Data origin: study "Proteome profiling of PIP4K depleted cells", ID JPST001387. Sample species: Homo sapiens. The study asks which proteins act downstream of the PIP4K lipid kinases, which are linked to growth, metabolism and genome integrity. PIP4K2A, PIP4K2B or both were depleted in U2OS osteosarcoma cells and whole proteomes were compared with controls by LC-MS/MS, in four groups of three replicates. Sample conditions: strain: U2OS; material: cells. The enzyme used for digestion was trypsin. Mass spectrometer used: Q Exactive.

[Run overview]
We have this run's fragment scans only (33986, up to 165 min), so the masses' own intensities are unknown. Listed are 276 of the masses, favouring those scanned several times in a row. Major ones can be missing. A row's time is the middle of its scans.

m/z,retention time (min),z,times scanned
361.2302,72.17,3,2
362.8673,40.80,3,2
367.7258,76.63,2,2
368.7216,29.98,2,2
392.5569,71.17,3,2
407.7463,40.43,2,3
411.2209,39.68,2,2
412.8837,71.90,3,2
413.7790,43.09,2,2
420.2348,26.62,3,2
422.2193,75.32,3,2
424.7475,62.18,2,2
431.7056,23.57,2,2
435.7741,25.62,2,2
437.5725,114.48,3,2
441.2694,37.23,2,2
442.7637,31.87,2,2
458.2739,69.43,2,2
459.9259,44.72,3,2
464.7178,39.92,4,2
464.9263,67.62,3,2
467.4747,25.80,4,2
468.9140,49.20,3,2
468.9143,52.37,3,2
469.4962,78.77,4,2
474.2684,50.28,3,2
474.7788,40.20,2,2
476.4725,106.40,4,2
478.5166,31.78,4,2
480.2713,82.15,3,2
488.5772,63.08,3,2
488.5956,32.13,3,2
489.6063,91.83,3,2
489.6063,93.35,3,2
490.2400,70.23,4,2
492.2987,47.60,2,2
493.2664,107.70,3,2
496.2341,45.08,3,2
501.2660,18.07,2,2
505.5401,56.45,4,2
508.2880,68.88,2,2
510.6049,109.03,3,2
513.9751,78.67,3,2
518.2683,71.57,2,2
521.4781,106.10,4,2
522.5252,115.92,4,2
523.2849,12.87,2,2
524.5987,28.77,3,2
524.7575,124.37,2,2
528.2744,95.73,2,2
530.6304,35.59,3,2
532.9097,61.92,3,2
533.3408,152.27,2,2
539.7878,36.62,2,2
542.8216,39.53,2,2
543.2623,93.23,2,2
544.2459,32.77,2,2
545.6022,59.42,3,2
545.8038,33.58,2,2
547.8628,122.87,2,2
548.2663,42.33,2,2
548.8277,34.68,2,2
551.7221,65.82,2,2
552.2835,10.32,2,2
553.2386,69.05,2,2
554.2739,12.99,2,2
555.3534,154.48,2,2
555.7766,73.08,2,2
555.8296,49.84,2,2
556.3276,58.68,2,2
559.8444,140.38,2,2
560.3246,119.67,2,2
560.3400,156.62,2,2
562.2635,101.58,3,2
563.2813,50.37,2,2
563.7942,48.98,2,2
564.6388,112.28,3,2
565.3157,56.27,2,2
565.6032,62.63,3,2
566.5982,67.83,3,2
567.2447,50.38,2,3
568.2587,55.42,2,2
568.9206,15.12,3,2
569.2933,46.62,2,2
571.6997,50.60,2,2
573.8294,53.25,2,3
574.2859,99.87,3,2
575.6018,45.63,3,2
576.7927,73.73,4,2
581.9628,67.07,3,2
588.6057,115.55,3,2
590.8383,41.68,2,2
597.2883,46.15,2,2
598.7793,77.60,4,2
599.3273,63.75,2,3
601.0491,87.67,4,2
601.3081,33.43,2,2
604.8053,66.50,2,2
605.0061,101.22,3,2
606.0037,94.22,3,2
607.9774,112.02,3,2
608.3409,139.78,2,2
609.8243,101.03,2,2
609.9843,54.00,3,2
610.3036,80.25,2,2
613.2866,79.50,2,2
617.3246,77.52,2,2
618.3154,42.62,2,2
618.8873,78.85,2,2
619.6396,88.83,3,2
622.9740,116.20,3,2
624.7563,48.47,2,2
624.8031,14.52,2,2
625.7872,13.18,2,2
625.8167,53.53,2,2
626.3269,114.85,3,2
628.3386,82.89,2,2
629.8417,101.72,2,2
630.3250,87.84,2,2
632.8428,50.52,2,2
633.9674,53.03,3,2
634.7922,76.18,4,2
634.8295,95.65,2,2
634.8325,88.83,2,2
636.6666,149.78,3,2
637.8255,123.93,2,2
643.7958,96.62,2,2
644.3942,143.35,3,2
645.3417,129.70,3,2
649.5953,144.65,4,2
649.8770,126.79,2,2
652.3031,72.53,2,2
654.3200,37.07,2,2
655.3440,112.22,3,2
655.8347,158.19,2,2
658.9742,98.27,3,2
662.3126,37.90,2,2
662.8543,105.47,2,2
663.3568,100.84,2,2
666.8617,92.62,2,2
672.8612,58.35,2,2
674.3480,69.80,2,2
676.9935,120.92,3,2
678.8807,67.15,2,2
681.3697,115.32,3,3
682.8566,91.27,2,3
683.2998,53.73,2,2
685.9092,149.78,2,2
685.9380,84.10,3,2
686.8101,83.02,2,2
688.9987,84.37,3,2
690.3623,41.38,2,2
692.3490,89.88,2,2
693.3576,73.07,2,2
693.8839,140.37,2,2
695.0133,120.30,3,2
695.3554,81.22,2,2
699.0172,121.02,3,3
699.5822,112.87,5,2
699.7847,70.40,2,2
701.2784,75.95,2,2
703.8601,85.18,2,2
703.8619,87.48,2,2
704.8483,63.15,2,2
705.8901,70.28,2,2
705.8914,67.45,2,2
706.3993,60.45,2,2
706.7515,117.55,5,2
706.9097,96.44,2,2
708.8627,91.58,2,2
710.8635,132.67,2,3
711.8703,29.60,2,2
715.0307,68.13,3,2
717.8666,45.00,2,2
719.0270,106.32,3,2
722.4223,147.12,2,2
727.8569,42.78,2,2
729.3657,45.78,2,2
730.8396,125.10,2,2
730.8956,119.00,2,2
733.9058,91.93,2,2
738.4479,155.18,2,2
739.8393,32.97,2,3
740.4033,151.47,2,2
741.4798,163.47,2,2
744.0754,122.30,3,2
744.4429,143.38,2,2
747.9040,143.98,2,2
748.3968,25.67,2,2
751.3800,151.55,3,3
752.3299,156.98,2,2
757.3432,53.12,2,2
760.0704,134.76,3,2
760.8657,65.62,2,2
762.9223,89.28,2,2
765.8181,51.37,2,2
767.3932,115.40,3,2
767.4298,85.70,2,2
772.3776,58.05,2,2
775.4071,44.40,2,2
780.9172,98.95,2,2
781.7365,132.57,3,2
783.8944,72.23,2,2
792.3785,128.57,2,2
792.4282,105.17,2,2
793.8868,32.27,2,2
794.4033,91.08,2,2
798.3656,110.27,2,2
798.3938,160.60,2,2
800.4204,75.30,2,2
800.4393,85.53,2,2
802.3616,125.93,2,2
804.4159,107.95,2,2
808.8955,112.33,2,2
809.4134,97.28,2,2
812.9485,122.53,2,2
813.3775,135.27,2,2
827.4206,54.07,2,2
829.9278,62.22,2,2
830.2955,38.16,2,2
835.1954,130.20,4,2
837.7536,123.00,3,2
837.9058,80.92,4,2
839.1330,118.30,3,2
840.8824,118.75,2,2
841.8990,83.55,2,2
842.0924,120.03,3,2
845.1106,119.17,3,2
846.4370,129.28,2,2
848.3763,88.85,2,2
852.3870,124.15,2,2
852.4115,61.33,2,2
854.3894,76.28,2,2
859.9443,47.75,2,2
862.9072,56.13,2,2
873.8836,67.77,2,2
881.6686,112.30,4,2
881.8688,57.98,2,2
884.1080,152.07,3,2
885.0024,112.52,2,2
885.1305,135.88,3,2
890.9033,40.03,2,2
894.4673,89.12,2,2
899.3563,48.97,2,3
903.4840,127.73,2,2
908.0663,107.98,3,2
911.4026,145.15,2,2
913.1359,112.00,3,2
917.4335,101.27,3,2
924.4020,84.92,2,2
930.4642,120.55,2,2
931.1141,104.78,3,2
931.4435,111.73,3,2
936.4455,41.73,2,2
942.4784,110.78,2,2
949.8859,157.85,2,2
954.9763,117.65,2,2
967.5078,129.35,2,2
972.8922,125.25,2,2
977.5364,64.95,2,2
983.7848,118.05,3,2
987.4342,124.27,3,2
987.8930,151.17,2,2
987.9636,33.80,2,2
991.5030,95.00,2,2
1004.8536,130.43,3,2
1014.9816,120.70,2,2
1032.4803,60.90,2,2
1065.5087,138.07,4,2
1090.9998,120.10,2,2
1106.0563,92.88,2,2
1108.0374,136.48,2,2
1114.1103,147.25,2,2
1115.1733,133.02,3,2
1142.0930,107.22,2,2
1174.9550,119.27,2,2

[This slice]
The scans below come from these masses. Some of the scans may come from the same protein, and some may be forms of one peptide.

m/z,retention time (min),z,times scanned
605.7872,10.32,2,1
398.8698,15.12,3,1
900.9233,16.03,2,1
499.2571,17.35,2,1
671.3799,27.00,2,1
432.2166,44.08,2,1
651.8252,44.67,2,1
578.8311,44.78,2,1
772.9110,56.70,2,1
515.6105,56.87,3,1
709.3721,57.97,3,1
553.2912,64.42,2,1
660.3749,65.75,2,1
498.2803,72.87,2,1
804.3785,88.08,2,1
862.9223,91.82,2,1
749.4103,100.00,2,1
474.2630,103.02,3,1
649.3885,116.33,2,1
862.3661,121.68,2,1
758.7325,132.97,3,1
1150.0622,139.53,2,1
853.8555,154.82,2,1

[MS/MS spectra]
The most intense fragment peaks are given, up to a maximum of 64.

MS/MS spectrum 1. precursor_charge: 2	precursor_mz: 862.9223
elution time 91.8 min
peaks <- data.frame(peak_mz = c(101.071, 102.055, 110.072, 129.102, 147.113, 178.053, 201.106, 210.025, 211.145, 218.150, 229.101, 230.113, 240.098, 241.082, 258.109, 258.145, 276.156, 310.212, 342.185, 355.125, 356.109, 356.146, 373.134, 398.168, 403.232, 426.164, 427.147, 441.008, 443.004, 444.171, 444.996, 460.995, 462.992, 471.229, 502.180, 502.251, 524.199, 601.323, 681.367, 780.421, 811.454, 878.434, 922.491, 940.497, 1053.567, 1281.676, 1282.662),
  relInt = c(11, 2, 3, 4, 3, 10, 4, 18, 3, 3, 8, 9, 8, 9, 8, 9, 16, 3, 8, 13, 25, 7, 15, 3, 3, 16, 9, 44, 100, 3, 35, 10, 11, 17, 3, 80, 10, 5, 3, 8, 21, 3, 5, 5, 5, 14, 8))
Marked peaks: y1 at 147.11, y2 at 276.16, y4 at 502.25, y5 at 601.32, y7 at 811.45, y8 at 940.50, y9 at 1053.57, y11 at 1281.68, b2 at 258.11, b3 at 373.13, b4 at 444.17, y1-H2O at 129.10, y2-H2O at 258.15, y8-H2O at 922.49, b2-H2O at 240.10, b2-NH3 at 241.08, b3-H2O at 355.13, b3-NH3 at 356.11, b4-H2O at 426.16, b4-NH3 at 427.15, b5-NH3 at 524.20, a1 at 101.07, a2 at 230.11, PM-CO internal at 201.11, PL internal at 211.15, PM internal at 229.10, PLV internal at 310.21, PMI internal at 342.19, PEE internal at 356.15, PMIE internal at 471.23, PMIEPL internal at 681.37, E immonium at 102.06
Likeliest peptide: QEDAPMIEPLVPEEK 0.99
From: a variant or close relative of Band 4.1-like protein 3 (EPB41L3, Q9Y2J2)

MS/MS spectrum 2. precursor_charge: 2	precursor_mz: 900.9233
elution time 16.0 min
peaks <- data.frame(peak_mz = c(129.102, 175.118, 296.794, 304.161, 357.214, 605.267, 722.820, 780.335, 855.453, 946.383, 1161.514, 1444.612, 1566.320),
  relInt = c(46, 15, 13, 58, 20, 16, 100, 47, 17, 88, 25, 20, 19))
Marked peaks: y1 at 175.12, y2 at 304.16, y4 at 605.27, y7 at 946.38, y9 at 1161.51, y12^2+ at 722.82, y13^2+ at 780.34, b3 at 357.21, b8 at 855.45
Likeliest peptide: IKDPDASKPEDWDER 0.99
From: Calreticulin (CALR, P27797)

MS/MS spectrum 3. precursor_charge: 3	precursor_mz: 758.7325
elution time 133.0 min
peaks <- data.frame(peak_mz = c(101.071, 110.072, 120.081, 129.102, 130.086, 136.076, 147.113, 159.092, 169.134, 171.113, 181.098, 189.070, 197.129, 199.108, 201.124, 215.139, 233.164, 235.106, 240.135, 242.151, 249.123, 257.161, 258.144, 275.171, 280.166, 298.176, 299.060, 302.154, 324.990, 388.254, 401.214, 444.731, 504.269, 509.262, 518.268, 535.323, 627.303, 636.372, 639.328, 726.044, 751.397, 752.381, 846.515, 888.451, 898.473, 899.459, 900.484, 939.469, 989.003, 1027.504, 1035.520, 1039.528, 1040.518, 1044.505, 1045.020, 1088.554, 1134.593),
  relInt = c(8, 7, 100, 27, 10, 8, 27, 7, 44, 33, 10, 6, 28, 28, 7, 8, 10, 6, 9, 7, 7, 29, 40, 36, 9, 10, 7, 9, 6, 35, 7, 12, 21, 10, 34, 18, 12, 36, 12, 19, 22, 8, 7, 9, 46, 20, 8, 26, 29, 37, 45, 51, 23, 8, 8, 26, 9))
Marked peaks: y1 at 147.11, y2 at 275.17, y3 at 388.25, y4 at 535.32, y5 at 636.37, y6 at 751.40, y7 at 898.47, y8 at 1027.50, y15^2+ at 939.47, y16^2+ at 989.00, y17^2+ at 1039.53, b2 at 197.13, b3 at 298.18, b8 at 900.48, b10 at 1134.59, y1-H2O at 129.10, y1-NH3 at 130.09, y2-H2O at 257.16, y2-NH3 at 258.14, b3-H2O at 280.17, a2 at 169.13, PT-CO internal at 171.11, PT-H2O internal at 181.10, PT internal at 199.11, TV internal at 201.12, SF internal at 235.11, IQ internal at 242.15, TF internal at 249.12, Q immonium at 101.07, F immonium at 120.08, Y immonium at 136.08
Likeliest peptide: VPTVSRPYSFIEFDTFIQK 0.99
From: Vesicle-trafficking protein SEC22b (SEC22B, O75396)

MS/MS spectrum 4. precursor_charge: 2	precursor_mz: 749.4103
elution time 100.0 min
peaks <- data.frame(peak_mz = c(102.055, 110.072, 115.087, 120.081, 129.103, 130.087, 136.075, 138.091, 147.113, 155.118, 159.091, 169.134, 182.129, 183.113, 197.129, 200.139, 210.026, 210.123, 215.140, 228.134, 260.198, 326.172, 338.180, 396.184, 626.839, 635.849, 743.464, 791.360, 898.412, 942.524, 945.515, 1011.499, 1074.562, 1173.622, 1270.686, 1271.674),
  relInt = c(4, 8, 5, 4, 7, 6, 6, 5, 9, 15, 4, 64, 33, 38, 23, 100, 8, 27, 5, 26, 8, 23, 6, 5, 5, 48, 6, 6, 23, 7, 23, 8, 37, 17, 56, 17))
Marked peaks: y1 at 147.11, y2 at 260.20, y6 at 743.46, y8 at 945.52, y9 at 1074.56, y10 at 1173.62, y11 at 1270.69, y11^2+ at 635.85, b2 at 228.13, y1-H2O at 129.10, y1-NH3 at 130.09, y11-H2O^2+ at 626.84, b2-H2O at 210.12, a2 at 200.14, VP-CO internal at 169.13, VP internal at 197.13, PVE internal at 326.17, E immonium at 102.06
Likeliest peptide: QVPVESDLQEIIK 0.99
From: Serine/threonine-protein kinase 4 (STK4, Q13043) (or a close relative)

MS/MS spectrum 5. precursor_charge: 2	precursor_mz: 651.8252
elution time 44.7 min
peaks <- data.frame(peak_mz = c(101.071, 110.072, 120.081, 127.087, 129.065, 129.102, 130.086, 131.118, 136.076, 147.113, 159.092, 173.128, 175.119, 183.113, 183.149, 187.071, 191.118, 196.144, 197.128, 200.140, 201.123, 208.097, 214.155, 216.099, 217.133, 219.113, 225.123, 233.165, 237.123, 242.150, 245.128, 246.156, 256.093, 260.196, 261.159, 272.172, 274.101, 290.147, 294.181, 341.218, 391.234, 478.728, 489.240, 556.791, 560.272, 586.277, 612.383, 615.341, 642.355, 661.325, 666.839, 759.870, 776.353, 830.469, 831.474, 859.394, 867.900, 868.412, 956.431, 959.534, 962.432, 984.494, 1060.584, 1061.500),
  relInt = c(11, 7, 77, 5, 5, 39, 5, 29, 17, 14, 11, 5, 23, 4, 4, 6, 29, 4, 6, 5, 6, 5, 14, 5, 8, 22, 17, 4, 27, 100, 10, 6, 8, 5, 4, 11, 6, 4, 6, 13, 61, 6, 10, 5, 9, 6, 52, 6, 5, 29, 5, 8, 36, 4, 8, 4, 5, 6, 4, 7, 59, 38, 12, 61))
Marked peaks: y1 at 175.12, y4 at 489.24, y6 at 661.33, y7 at 776.35, y8 at 962.43, y9 at 1061.50, b2 at 242.15, b3 at 341.22, y10-H2O^2+ at 586.28, b2-NH3 at 225.12, a2 at 214.16, Q immonium at 101.07, W immonium at 159.09
Likeliest peptide: LQVWDTAGQER 0.99
From: Ras-related protein Rab-13 (RAB13, P51153)

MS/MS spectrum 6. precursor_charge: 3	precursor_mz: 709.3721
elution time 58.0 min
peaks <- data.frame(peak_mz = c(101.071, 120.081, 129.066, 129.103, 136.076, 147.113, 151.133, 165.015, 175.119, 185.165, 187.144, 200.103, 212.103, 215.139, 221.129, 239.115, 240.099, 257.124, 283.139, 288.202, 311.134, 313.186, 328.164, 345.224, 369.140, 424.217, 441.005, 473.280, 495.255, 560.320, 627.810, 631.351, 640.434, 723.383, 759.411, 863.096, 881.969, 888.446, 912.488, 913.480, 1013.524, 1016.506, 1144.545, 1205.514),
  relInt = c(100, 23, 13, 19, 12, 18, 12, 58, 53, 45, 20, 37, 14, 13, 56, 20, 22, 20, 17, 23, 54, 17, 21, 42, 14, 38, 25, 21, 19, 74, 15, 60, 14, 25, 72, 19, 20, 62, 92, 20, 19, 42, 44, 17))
Marked peaks: y1 at 175.12, y2 at 288.20, y3 at 345.22, y4 at 473.28, y5 at 560.32, y6 at 631.35, y7 at 759.41, y8 at 888.45, y9 at 1016.51, b2 at 200.10, b3 at 328.16, y11-H2O^2+ at 627.81, b3-NH3 at 311.13, b4-NH3 at 424.22, b5-NH3 at 495.26, b7-H2O at 723.38, a1 at 101.07, TL-CO internal at 187.14, TL internal at 215.14, QQ internal at 257.12, AQL internal at 313.19
Likeliest peptide: QAQLAQTLQQQEQASQGLR 0.99
From: Nuclear mitotic apparatus protein 1 (NUMA1, Q14980)

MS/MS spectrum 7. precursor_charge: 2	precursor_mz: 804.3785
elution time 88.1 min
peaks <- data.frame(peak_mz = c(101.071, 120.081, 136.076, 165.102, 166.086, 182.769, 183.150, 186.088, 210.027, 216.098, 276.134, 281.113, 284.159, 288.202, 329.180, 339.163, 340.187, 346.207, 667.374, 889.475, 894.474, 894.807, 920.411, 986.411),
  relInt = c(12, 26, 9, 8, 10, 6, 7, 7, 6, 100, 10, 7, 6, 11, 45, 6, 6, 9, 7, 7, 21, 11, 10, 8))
Marked peaks: y1 at 166.09, y2 at 281.11, b2 at 216.10, b3 at 329.18, b6 at 667.37, PLE internal at 340.19, Q immonium at 101.07, F immonium at 120.08
Likeliest peptide: TNLQPLESTQSQDF 0.90
From: DNA replication complex GINS protein PSF2 (GINS2, Q9Y248)

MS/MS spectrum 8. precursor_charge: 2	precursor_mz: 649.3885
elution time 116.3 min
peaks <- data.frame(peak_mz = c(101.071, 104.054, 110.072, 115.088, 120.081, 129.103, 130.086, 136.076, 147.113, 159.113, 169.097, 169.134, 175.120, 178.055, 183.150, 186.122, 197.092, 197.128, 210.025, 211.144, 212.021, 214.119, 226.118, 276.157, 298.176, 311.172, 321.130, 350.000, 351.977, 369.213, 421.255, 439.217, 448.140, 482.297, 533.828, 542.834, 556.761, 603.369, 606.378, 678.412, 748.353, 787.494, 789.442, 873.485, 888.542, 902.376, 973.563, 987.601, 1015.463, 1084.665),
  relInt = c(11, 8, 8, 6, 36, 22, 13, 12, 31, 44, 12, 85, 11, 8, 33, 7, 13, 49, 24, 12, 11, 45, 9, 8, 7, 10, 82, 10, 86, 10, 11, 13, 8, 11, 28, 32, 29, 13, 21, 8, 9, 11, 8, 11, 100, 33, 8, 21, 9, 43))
Marked peaks: y1 at 147.11, y2 at 276.16, y5 at 603.37, y7 at 787.49, y8 at 888.54, y9 at 987.60, y10 at 1084.67, y10^2+ at 542.83, b2 at 214.12, b3 at 311.17, y1-H2O at 129.10, y1-NH3 at 130.09, y10-H2O^2+ at 533.83, b2-NH3 at 197.09, a2 at 186.12, PVT internal at 298.18, PVTA internal at 369.21, PVTAL internal at 482.30
Likeliest peptide: VNPVTALTLLEK 0.99
From: Exocyst complex component 6B (EXOC6B, Q9Y2D4)

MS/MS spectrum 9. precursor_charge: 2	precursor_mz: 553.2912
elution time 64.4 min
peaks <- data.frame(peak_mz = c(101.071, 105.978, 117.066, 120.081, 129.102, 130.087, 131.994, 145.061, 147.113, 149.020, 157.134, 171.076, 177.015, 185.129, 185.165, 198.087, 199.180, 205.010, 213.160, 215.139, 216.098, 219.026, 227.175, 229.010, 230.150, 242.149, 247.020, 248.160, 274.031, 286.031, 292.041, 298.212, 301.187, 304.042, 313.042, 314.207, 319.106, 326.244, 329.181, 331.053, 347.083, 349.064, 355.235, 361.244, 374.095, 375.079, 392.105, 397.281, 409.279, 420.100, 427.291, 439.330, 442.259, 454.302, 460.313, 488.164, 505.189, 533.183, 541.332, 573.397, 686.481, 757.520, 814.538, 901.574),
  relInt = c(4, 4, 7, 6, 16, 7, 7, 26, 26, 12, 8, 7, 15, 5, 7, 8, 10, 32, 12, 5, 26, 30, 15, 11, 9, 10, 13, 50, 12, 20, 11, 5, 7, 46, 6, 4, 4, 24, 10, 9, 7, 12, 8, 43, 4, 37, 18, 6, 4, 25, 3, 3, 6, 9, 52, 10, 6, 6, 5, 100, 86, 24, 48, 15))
Marked peaks: none made
Likeliest peptide: not identified

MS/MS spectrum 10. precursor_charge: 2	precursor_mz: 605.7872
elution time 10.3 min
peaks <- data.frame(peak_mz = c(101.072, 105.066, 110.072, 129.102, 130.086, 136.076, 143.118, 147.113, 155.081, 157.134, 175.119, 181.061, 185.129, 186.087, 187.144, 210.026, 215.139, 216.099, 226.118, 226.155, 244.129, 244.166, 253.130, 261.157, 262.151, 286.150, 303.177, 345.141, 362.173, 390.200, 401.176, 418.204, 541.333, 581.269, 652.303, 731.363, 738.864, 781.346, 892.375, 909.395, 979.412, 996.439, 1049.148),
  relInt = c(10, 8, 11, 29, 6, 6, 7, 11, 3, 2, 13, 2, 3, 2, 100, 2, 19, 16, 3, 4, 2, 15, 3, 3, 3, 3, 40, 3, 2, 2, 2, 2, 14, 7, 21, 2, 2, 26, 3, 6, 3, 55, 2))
Marked peaks: y1 at 175.12, y2 at 303.18, y3 at 418.20, y4 at 581.27, y5 at 652.30, y6 at 781.35, y8 at 996.44, b2 at 215.14, y2-NH3 at 286.15, y3-NH3 at 401.18, y7-NH3 at 892.38, y8-NH3 at 979.41, a2 at 187.14, SQ internal at 216.10, SQE internal at 345.14, Q immonium at 101.07, Y immonium at 136.08
Likeliest peptide: TISQEAYDQR 0.99
From: Tubulin-folding cofactor B (TBCB, Q99426)

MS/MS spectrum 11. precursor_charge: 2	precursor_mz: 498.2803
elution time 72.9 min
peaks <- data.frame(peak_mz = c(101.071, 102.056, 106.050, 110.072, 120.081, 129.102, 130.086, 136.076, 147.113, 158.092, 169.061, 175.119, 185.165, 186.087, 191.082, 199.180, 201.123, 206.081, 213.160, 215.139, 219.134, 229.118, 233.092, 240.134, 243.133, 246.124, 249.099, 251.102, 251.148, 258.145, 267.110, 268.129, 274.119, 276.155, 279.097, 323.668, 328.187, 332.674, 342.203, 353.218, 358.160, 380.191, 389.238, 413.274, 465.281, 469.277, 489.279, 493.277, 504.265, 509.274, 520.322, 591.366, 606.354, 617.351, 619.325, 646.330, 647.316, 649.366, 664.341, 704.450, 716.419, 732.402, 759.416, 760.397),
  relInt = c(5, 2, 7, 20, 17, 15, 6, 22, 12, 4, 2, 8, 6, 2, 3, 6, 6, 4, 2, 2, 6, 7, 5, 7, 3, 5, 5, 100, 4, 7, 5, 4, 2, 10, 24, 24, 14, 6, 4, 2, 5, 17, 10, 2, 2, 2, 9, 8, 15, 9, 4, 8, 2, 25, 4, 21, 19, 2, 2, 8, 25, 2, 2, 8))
Marked peaks: y1 at 106.05, y2 at 219.13, y4 at 469.28, b2 at 186.09, b6 at 664.34, b6^2+ at 332.67, y2-H2O at 201.12, b2-NH3 at 169.06, b3-NH3 at 268.13, b5-H2O at 509.27, b6-H2O at 646.33, b6-NH3 at 647.32, b6-H2O^2+ at 323.67, b7-H2O at 759.42, b7-NH3 at 760.40, a1 at 101.07, a2 at 158.09, precursor-H2O^2+ at 489.28, VLE internal at 342.20, LEH internal at 380.19, LEHI internal at 493.28, E immonium at 102.06, H immonium at 110.07
Likeliest peptide: QGVLEHILS 0.99
From: DNA replication complex GINS protein PSF1 (GINS1, Q14691)

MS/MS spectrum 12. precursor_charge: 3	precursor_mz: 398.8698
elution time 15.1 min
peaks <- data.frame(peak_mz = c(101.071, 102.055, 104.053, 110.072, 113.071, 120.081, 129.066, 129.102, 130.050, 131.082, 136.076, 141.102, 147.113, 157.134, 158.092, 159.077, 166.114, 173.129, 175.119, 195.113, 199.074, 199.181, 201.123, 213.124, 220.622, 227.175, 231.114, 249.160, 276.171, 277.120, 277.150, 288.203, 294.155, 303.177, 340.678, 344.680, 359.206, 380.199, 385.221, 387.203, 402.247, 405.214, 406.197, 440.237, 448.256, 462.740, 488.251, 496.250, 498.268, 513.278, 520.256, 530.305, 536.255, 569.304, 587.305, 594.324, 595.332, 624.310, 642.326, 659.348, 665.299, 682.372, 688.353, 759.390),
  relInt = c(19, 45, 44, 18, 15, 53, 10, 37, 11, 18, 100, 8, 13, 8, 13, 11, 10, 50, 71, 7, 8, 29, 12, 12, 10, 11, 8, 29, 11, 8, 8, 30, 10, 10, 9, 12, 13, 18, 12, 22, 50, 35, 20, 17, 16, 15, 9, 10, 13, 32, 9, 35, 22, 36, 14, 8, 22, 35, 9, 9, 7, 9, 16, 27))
Marked peaks: y1 at 175.12, y2 at 288.20, y3 at 402.25, y4 at 530.31, y5 at 659.35, b2 at 276.17, b3 at 405.21, b4 at 536.26, b5 at 665.30, y1-NH3 at 158.09, y3-NH3 at 385.22, y4-NH3 at 513.28, y5-NH3 at 642.33, b3-H2O at 387.20, Q immonium at 101.07, E immonium at 102.06, M immonium at 104.05, F immonium at 120.08
Likeliest peptide: KFEMEQNLR 0.99
From: Keratin, type I cytoskeletal 9 (KRT9, P35527) (or a close relative), a common contaminant

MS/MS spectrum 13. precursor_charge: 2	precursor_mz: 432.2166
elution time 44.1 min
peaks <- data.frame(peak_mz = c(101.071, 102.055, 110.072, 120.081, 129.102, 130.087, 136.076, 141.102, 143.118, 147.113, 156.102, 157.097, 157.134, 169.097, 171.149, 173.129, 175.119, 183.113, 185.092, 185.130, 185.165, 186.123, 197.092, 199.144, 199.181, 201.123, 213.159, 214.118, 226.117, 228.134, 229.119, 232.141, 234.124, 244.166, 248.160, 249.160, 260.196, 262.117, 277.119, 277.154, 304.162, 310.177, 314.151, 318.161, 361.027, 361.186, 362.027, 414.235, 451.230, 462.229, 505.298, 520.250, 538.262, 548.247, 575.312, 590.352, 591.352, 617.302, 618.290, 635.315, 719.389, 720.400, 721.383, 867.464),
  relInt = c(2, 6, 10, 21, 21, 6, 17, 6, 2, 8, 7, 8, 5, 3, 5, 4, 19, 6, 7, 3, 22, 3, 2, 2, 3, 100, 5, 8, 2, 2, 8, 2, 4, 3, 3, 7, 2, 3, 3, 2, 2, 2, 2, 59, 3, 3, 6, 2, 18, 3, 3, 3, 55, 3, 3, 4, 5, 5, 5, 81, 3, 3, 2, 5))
Marked peaks: y1 at 175.12, y2 at 304.16, y3 at 451.23, y4 at 538.26, y5 at 635.32, y5^2+ at 318.16, b2 at 229.12, y4-H2O at 520.25, y5-H2O at 617.30, y5-NH3 at 618.29, a2 at 201.12, PS-CO internal at 157.10, PS internal at 185.09, FE internal at 277.12, E immonium at 102.06, F immonium at 120.08
Likeliest peptide: DIPSFER 0.99
From: 26S proteasome non-ATPase regulatory subunit 8 (PSMD8, P48556)

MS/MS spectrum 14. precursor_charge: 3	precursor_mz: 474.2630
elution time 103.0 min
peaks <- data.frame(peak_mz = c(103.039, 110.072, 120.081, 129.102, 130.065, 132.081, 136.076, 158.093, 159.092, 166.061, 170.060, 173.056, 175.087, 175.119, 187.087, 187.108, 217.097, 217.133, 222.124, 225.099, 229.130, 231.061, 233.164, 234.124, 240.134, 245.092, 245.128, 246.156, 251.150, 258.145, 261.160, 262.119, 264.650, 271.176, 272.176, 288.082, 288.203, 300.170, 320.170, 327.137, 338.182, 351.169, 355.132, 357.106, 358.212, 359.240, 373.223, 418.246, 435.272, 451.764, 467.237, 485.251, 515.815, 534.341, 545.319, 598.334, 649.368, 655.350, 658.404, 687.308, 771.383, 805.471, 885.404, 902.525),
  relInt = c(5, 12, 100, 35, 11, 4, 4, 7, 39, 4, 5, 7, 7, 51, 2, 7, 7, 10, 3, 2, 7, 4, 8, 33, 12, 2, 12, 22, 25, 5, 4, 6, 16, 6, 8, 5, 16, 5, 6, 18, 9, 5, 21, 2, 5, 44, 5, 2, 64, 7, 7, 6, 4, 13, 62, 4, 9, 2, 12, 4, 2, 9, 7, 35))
Marked peaks: y1 at 175.12, y2 at 246.16, y3 at 359.24, y4 at 545.32, y5 at 658.40, y6 at 805.47, y7 at 902.53, y7^2+ at 451.76, y8^2+ at 515.82, b2 at 262.12, y1-NH3 at 158.09, y2-NH3 at 229.13, y4-NH3^2+ at 264.65, b2-NH3 at 245.09, a2 at 234.12, PF-CO internal at 217.13, FL-CO internal at 233.16, EK-H2O internal at 240.13, PF internal at 245.13, EK internal at 258.15, FL internal at 261.16, LW-CO internal at 272.18, LW internal at 300.17, PFL internal at 358.21, KPF internal at 373.22, F immonium at 120.08, W immonium at 159.09
Likeliest peptide: NFEKPFLWLAR 0.99
From: GTP-binding nuclear protein Ran (RAN, P62826)

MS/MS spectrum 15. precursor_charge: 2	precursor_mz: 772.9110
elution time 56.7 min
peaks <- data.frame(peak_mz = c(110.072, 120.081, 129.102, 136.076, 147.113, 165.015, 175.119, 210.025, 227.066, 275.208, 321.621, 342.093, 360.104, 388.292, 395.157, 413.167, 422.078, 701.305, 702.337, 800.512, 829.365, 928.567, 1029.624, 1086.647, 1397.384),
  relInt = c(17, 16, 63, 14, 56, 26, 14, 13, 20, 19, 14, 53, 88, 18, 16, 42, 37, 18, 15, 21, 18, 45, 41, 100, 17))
Marked peaks: y1 at 147.11, y2 at 275.21, y3 at 388.29, y7 at 800.51, y9 at 928.57, y10 at 1029.62, y11 at 1086.65, b3 at 360.10, y1-H2O at 129.10, b2-H2O at 227.07, b3-H2O at 342.09
Likeliest peptide: EDDVGTGAGLLEIKK 0.99
From: T-complex protein 1 subunit gamma (CCT3, P49368)

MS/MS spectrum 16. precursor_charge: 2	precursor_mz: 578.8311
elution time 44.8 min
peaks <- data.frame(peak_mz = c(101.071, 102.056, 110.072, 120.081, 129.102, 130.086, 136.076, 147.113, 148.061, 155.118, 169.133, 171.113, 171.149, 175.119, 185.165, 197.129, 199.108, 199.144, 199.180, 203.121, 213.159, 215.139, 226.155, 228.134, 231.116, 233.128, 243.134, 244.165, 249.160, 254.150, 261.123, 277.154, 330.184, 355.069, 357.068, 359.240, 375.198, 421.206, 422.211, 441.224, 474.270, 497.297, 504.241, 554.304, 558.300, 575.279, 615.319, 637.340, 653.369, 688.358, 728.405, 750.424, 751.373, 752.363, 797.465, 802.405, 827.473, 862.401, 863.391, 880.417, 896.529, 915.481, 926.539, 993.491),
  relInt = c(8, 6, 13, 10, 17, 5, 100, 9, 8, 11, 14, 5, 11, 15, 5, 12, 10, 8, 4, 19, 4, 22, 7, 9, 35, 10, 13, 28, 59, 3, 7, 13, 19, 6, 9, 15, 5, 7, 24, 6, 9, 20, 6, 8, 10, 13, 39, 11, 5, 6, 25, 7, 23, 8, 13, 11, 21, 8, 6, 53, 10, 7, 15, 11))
Marked peaks: y1 at 175.12, y5 at 558.30, y6 at 615.32, y7 at 728.41, y8 at 827.47, y9 at 926.54, b2 at 231.12, b3 at 330.18, a2 at 203.12, Q immonium at 101.07
Likeliest peptide: VMVVLGPQTGR 0.99
From: G-patch domain and KOW motifs-containing protein (GPKOW, Q92917)
Probable second peptide in the scan: YLENYDAIR, charge 2, m/z 578.79; its peaks: b2 at 277.15, y3 at 359.24, y4 at 474.27, y6 at 751.37, y7 at 880.42

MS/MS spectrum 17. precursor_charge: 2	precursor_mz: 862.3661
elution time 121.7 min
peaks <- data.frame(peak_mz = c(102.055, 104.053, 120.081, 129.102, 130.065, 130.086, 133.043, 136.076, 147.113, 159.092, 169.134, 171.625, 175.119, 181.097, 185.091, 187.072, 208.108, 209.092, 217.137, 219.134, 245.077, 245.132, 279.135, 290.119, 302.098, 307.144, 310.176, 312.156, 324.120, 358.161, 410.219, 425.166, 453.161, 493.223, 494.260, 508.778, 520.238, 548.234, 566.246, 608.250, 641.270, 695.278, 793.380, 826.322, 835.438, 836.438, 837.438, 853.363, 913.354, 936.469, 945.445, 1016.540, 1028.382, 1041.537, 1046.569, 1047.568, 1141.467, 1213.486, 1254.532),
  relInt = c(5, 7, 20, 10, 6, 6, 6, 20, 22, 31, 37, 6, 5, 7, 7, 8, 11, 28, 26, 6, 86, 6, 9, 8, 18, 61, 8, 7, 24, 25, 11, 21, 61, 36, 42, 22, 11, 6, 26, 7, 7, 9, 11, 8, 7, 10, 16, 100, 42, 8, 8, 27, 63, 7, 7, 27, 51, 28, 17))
Marked peaks: y1 at 147.11, y2 at 307.14, y3 at 493.22, y4 at 608.25, y5 at 695.28, y6 at 826.32, y7 at 913.35, y8 at 1028.38, y9 at 1141.47, y1-H2O at 129.10, y1-NH3 at 130.09, y2-NH3 at 290.12, b2-H2O at 208.11, b2-NH3 at 209.09, b3-NH3 at 324.12, b4-NH3 at 453.16, b5-NH3 at 566.25, b7-H2O at 793.38, precursor-H2O^2+ at 853.36, DE internal at 245.08, DEL internal at 358.16, E immonium at 102.06, M immonium at 104.05, C(cam) immonium at 133.04, W immonium at 159.09
Likeliest peptide: QPDELLDSMSDWC(cam)K 0.99
From: Oligoribonuclease, mitochondrial (REXO2, Q9Y3B8)

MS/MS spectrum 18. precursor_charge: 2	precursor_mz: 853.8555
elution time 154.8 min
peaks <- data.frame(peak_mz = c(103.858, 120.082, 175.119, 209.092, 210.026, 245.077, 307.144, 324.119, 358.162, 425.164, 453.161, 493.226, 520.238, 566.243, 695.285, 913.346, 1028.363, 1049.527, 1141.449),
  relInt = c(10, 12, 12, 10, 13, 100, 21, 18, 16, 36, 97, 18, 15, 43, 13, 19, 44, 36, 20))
Against scan 17, this peptide measures about 17.02 Da lighter. Shared peaks include scan 17's y2, y3, y5, y7, y8 and y9.
Marked peaks: y2 at 307.14, y3 at 493.23, y5 at 695.29, y7 at 913.35, y8 at 1028.36, y9 at 1141.45, b2 at 209.09, b3 at 324.12, b4 at 453.16, b5 at 566.24, a4 at 425.16, DE internal at 245.08, DEL internal at 358.16
Likeliest peptide: (pyro)-QPDELLDSMSDWC(cam)K 0.99
From: Oligoribonuclease, mitochondrial (REXO2, Q9Y3B8)

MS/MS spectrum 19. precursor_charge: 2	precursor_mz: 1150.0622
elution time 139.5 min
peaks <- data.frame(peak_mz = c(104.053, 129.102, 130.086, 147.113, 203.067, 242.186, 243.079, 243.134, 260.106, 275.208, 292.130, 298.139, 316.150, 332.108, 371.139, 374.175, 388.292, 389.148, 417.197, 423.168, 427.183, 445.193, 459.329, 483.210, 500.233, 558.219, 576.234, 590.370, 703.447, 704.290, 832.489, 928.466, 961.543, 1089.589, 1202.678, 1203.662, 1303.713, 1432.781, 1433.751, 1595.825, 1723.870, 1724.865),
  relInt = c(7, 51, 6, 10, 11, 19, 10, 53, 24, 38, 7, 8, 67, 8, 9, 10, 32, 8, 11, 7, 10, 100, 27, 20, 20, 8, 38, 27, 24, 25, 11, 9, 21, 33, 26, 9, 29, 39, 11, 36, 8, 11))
Marked peaks: y1 at 147.11, y2 at 275.21, y3 at 388.29, y4 at 459.33, y5 at 590.37, y6 at 703.45, y7 at 832.49, y8 at 961.54, y9 at 1089.59, y10 at 1202.68, y11 at 1303.71, y12 at 1432.78, y13 at 1595.83, y14 at 1723.87, b2 at 203.07, b3 at 316.15, b4 at 445.19, b5 at 576.23, b6 at 704.29, y1-H2O at 129.10, y1-NH3 at 130.09, b3-H2O at 298.14, b4-H2O at 427.18, b5-H2O at 558.22, a4 at 417.20, LK internal at 242.19, LE internal at 243.13, MQ internal at 260.11, QY internal at 292.13, EMQ-H2O internal at 371.14, LEM internal at 374.18, EMQ internal at 389.15, MQY internal at 423.17, LQEE internal at 500.23, M immonium at 104.05, y14 isotope at 1724.87
Likeliest peptide: SDLEMQYETLQEELMALKK 0.99
From: Keratin, type I cytoskeletal 9 (KRT9, P35527) (or a close relative), a common contaminant

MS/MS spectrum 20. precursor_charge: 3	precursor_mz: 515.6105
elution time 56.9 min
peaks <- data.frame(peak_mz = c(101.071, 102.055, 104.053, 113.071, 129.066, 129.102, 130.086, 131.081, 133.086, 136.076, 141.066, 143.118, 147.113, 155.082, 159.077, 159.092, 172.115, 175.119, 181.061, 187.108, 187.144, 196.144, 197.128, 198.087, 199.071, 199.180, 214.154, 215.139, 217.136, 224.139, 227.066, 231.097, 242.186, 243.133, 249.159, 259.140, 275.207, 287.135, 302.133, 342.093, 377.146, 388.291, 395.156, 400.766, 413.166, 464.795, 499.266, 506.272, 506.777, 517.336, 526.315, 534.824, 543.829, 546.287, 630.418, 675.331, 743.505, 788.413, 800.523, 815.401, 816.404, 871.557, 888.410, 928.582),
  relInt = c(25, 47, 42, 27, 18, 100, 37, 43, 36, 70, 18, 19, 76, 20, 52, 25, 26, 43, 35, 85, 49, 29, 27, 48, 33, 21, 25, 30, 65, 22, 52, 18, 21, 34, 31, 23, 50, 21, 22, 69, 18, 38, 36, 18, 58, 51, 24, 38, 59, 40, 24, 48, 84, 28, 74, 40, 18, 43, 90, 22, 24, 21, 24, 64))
The same neutral mass as scan 15, in a different charge state and at about the same time. Shared peaks include that scan's y1, y2, y3, y7 and y9.
Marked peaks: y1 at 147.11, y2 at 275.21, y3 at 388.29, y4 at 517.34, y5 at 630.42, y6 at 743.51, y7 at 800.52, y7^2+ at 400.77, y8 at 871.56, y9 at 928.58, y9^2+ at 464.80, y11^2+ at 543.83, y1-H2O at 129.10, y1-NH3 at 130.09, y11-H2O^2+ at 534.82, b2-H2O at 227.07, b3-H2O at 342.09, a1 at 102.06, GTGA internal at 287.14
Likeliest peptide: EDDVGTGAGLLEIKK 0.99
From: T-complex protein 1 subunit gamma (CCT3, P49368)

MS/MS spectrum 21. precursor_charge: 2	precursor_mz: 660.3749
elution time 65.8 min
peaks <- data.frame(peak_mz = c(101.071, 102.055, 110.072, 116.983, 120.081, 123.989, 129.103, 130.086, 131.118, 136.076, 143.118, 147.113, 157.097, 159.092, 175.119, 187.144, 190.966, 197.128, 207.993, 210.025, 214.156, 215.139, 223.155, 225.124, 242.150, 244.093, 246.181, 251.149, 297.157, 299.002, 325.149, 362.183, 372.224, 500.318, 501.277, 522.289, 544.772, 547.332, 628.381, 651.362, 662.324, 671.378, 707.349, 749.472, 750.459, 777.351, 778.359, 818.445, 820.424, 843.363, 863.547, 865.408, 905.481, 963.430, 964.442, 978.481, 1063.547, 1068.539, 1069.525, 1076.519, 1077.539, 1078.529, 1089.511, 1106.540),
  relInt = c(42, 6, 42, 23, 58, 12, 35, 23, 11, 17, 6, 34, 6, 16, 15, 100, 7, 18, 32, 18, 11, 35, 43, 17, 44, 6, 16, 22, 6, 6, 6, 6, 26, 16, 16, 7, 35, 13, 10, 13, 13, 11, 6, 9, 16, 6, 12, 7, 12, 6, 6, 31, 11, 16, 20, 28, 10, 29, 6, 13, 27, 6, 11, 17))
Marked peaks: y1 at 147.11, y4 at 372.22, y5 at 500.32, y7 at 750.46, y8 at 863.55, b7 at 707.35, b8 at 820.42, y1-H2O at 129.10, y1-NH3 at 130.09, precursor-H2O^2+ at 651.36, Q immonium at 101.07, H immonium at 110.07
Likeliest peptide: GGVDQIHIKPGAK 0.85
From: rRNA 2'-O-methyltransferase fibrillarin (FBL, P22087)

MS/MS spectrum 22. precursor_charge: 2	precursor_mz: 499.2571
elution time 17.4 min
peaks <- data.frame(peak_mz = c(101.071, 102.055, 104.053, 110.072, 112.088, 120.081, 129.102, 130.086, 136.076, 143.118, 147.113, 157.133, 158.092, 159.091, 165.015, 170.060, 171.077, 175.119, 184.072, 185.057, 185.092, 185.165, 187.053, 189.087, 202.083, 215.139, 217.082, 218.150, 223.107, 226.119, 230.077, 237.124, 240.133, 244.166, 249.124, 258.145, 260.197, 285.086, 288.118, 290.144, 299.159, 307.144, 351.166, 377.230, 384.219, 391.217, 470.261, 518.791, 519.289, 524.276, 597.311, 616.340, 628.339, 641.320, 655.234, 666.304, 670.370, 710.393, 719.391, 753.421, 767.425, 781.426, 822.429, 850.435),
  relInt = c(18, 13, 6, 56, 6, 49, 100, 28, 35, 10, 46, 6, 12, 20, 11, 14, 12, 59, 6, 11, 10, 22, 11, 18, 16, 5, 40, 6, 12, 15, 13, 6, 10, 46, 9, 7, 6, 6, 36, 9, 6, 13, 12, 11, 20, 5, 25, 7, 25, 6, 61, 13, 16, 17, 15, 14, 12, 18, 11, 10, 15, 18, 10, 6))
Marked peaks: y1 at 175.12, y2 at 290.14, y5 at 597.31, y5^2+ at 299.16, y6 at 710.39, y7 at 781.43, y7^2+ at 391.22, b2 at 217.08, b3 at 288.12, y1-NH3 at 158.09, a2 at 189.09, H immonium at 110.07, R-NH3 immonium at 112.09
Likeliest peptide: TDAIGHLDR 0.98
From: Interleukin enhancer-binding factor 3 (ILF3, Q12906)

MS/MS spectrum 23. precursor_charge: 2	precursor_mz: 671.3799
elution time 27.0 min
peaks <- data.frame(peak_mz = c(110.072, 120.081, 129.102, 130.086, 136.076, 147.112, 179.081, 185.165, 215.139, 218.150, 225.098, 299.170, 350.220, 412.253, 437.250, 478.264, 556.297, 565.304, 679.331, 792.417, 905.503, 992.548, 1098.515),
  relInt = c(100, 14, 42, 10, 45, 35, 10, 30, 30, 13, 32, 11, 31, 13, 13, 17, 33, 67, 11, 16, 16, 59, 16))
Marked peaks: y1 at 147.11, y2 at 218.15, y4 at 478.26, y5 at 565.30, y6 at 679.33, y7 at 792.42, y8 at 905.50, y9 at 992.55, b3 at 350.22, b4 at 437.25, y1-H2O at 129.10, y1-NH3 at 130.09, y10-H2O^2+ at 556.30, a2 at 185.17, HS internal at 225.10, H immonium at 110.07, Y immonium at 136.08
Likeliest peptide: VIHSILNSPYAK 0.99
From: Tubulin gamma-2 chain (TUBG2, Q9NRH3) (or a close relative)

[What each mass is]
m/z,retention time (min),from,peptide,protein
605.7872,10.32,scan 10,TISQEAYDQR,TBCB
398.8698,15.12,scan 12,KFEMEQNLR,"KRT9 (or a close relative), a contaminant"
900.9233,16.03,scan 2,IKDPDASKPEDWDER,CALR
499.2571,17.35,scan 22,TDAIGHLDR,ILF3
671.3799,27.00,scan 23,VIHSILNSPYAK,TUBG2 (or a close relative)
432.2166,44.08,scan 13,DIPSFER,PSMD8
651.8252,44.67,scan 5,LQVWDTAGQER,RAB13
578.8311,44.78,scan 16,VMVVLGPQTGR,GPKOW
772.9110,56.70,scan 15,EDDVGTGAGLLEIKK,CCT3
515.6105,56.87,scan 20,EDDVGTGAGLLEIKK,CCT3
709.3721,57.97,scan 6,QAQLAQTLQQQEQASQGLR,NUMA1
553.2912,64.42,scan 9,unknown,-
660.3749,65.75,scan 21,GGVDQIHIKPGAK,FBL
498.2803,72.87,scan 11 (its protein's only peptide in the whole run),QGVLEHILS,GINS1 (rests on one peptide)
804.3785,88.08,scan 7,TNLQPLESTQSQDF,GINS2
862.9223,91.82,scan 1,QEDAPMIEPLVPEEK,a variant or close relative of EPB41L3
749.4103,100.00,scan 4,QVPVESDLQEIIK,STK4 (or a close relative)
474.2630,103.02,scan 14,NFEKPFLWLAR,RAN
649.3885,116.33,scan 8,VNPVTALTLLEK,EXOC6B
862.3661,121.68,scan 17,QPDELLDSMSDWC(cam)K,REXO2
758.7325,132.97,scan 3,VPTVSRPYSFIEFDTFIQK,SEC22B
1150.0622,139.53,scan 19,SDLEMQYETLQEELMALKK,"KRT9 (or a close relative), a contaminant"
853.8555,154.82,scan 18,(pyro)-QPDELLDSMSDWC(cam)K,REXO2

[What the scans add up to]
- Scans 12 and 19: 2 peptides of Keratin, type I cytoskeletal 9 (KRT9, P35527), a common contaminant. These scans cover residues 242-250 and 272-290 of its 623 residues.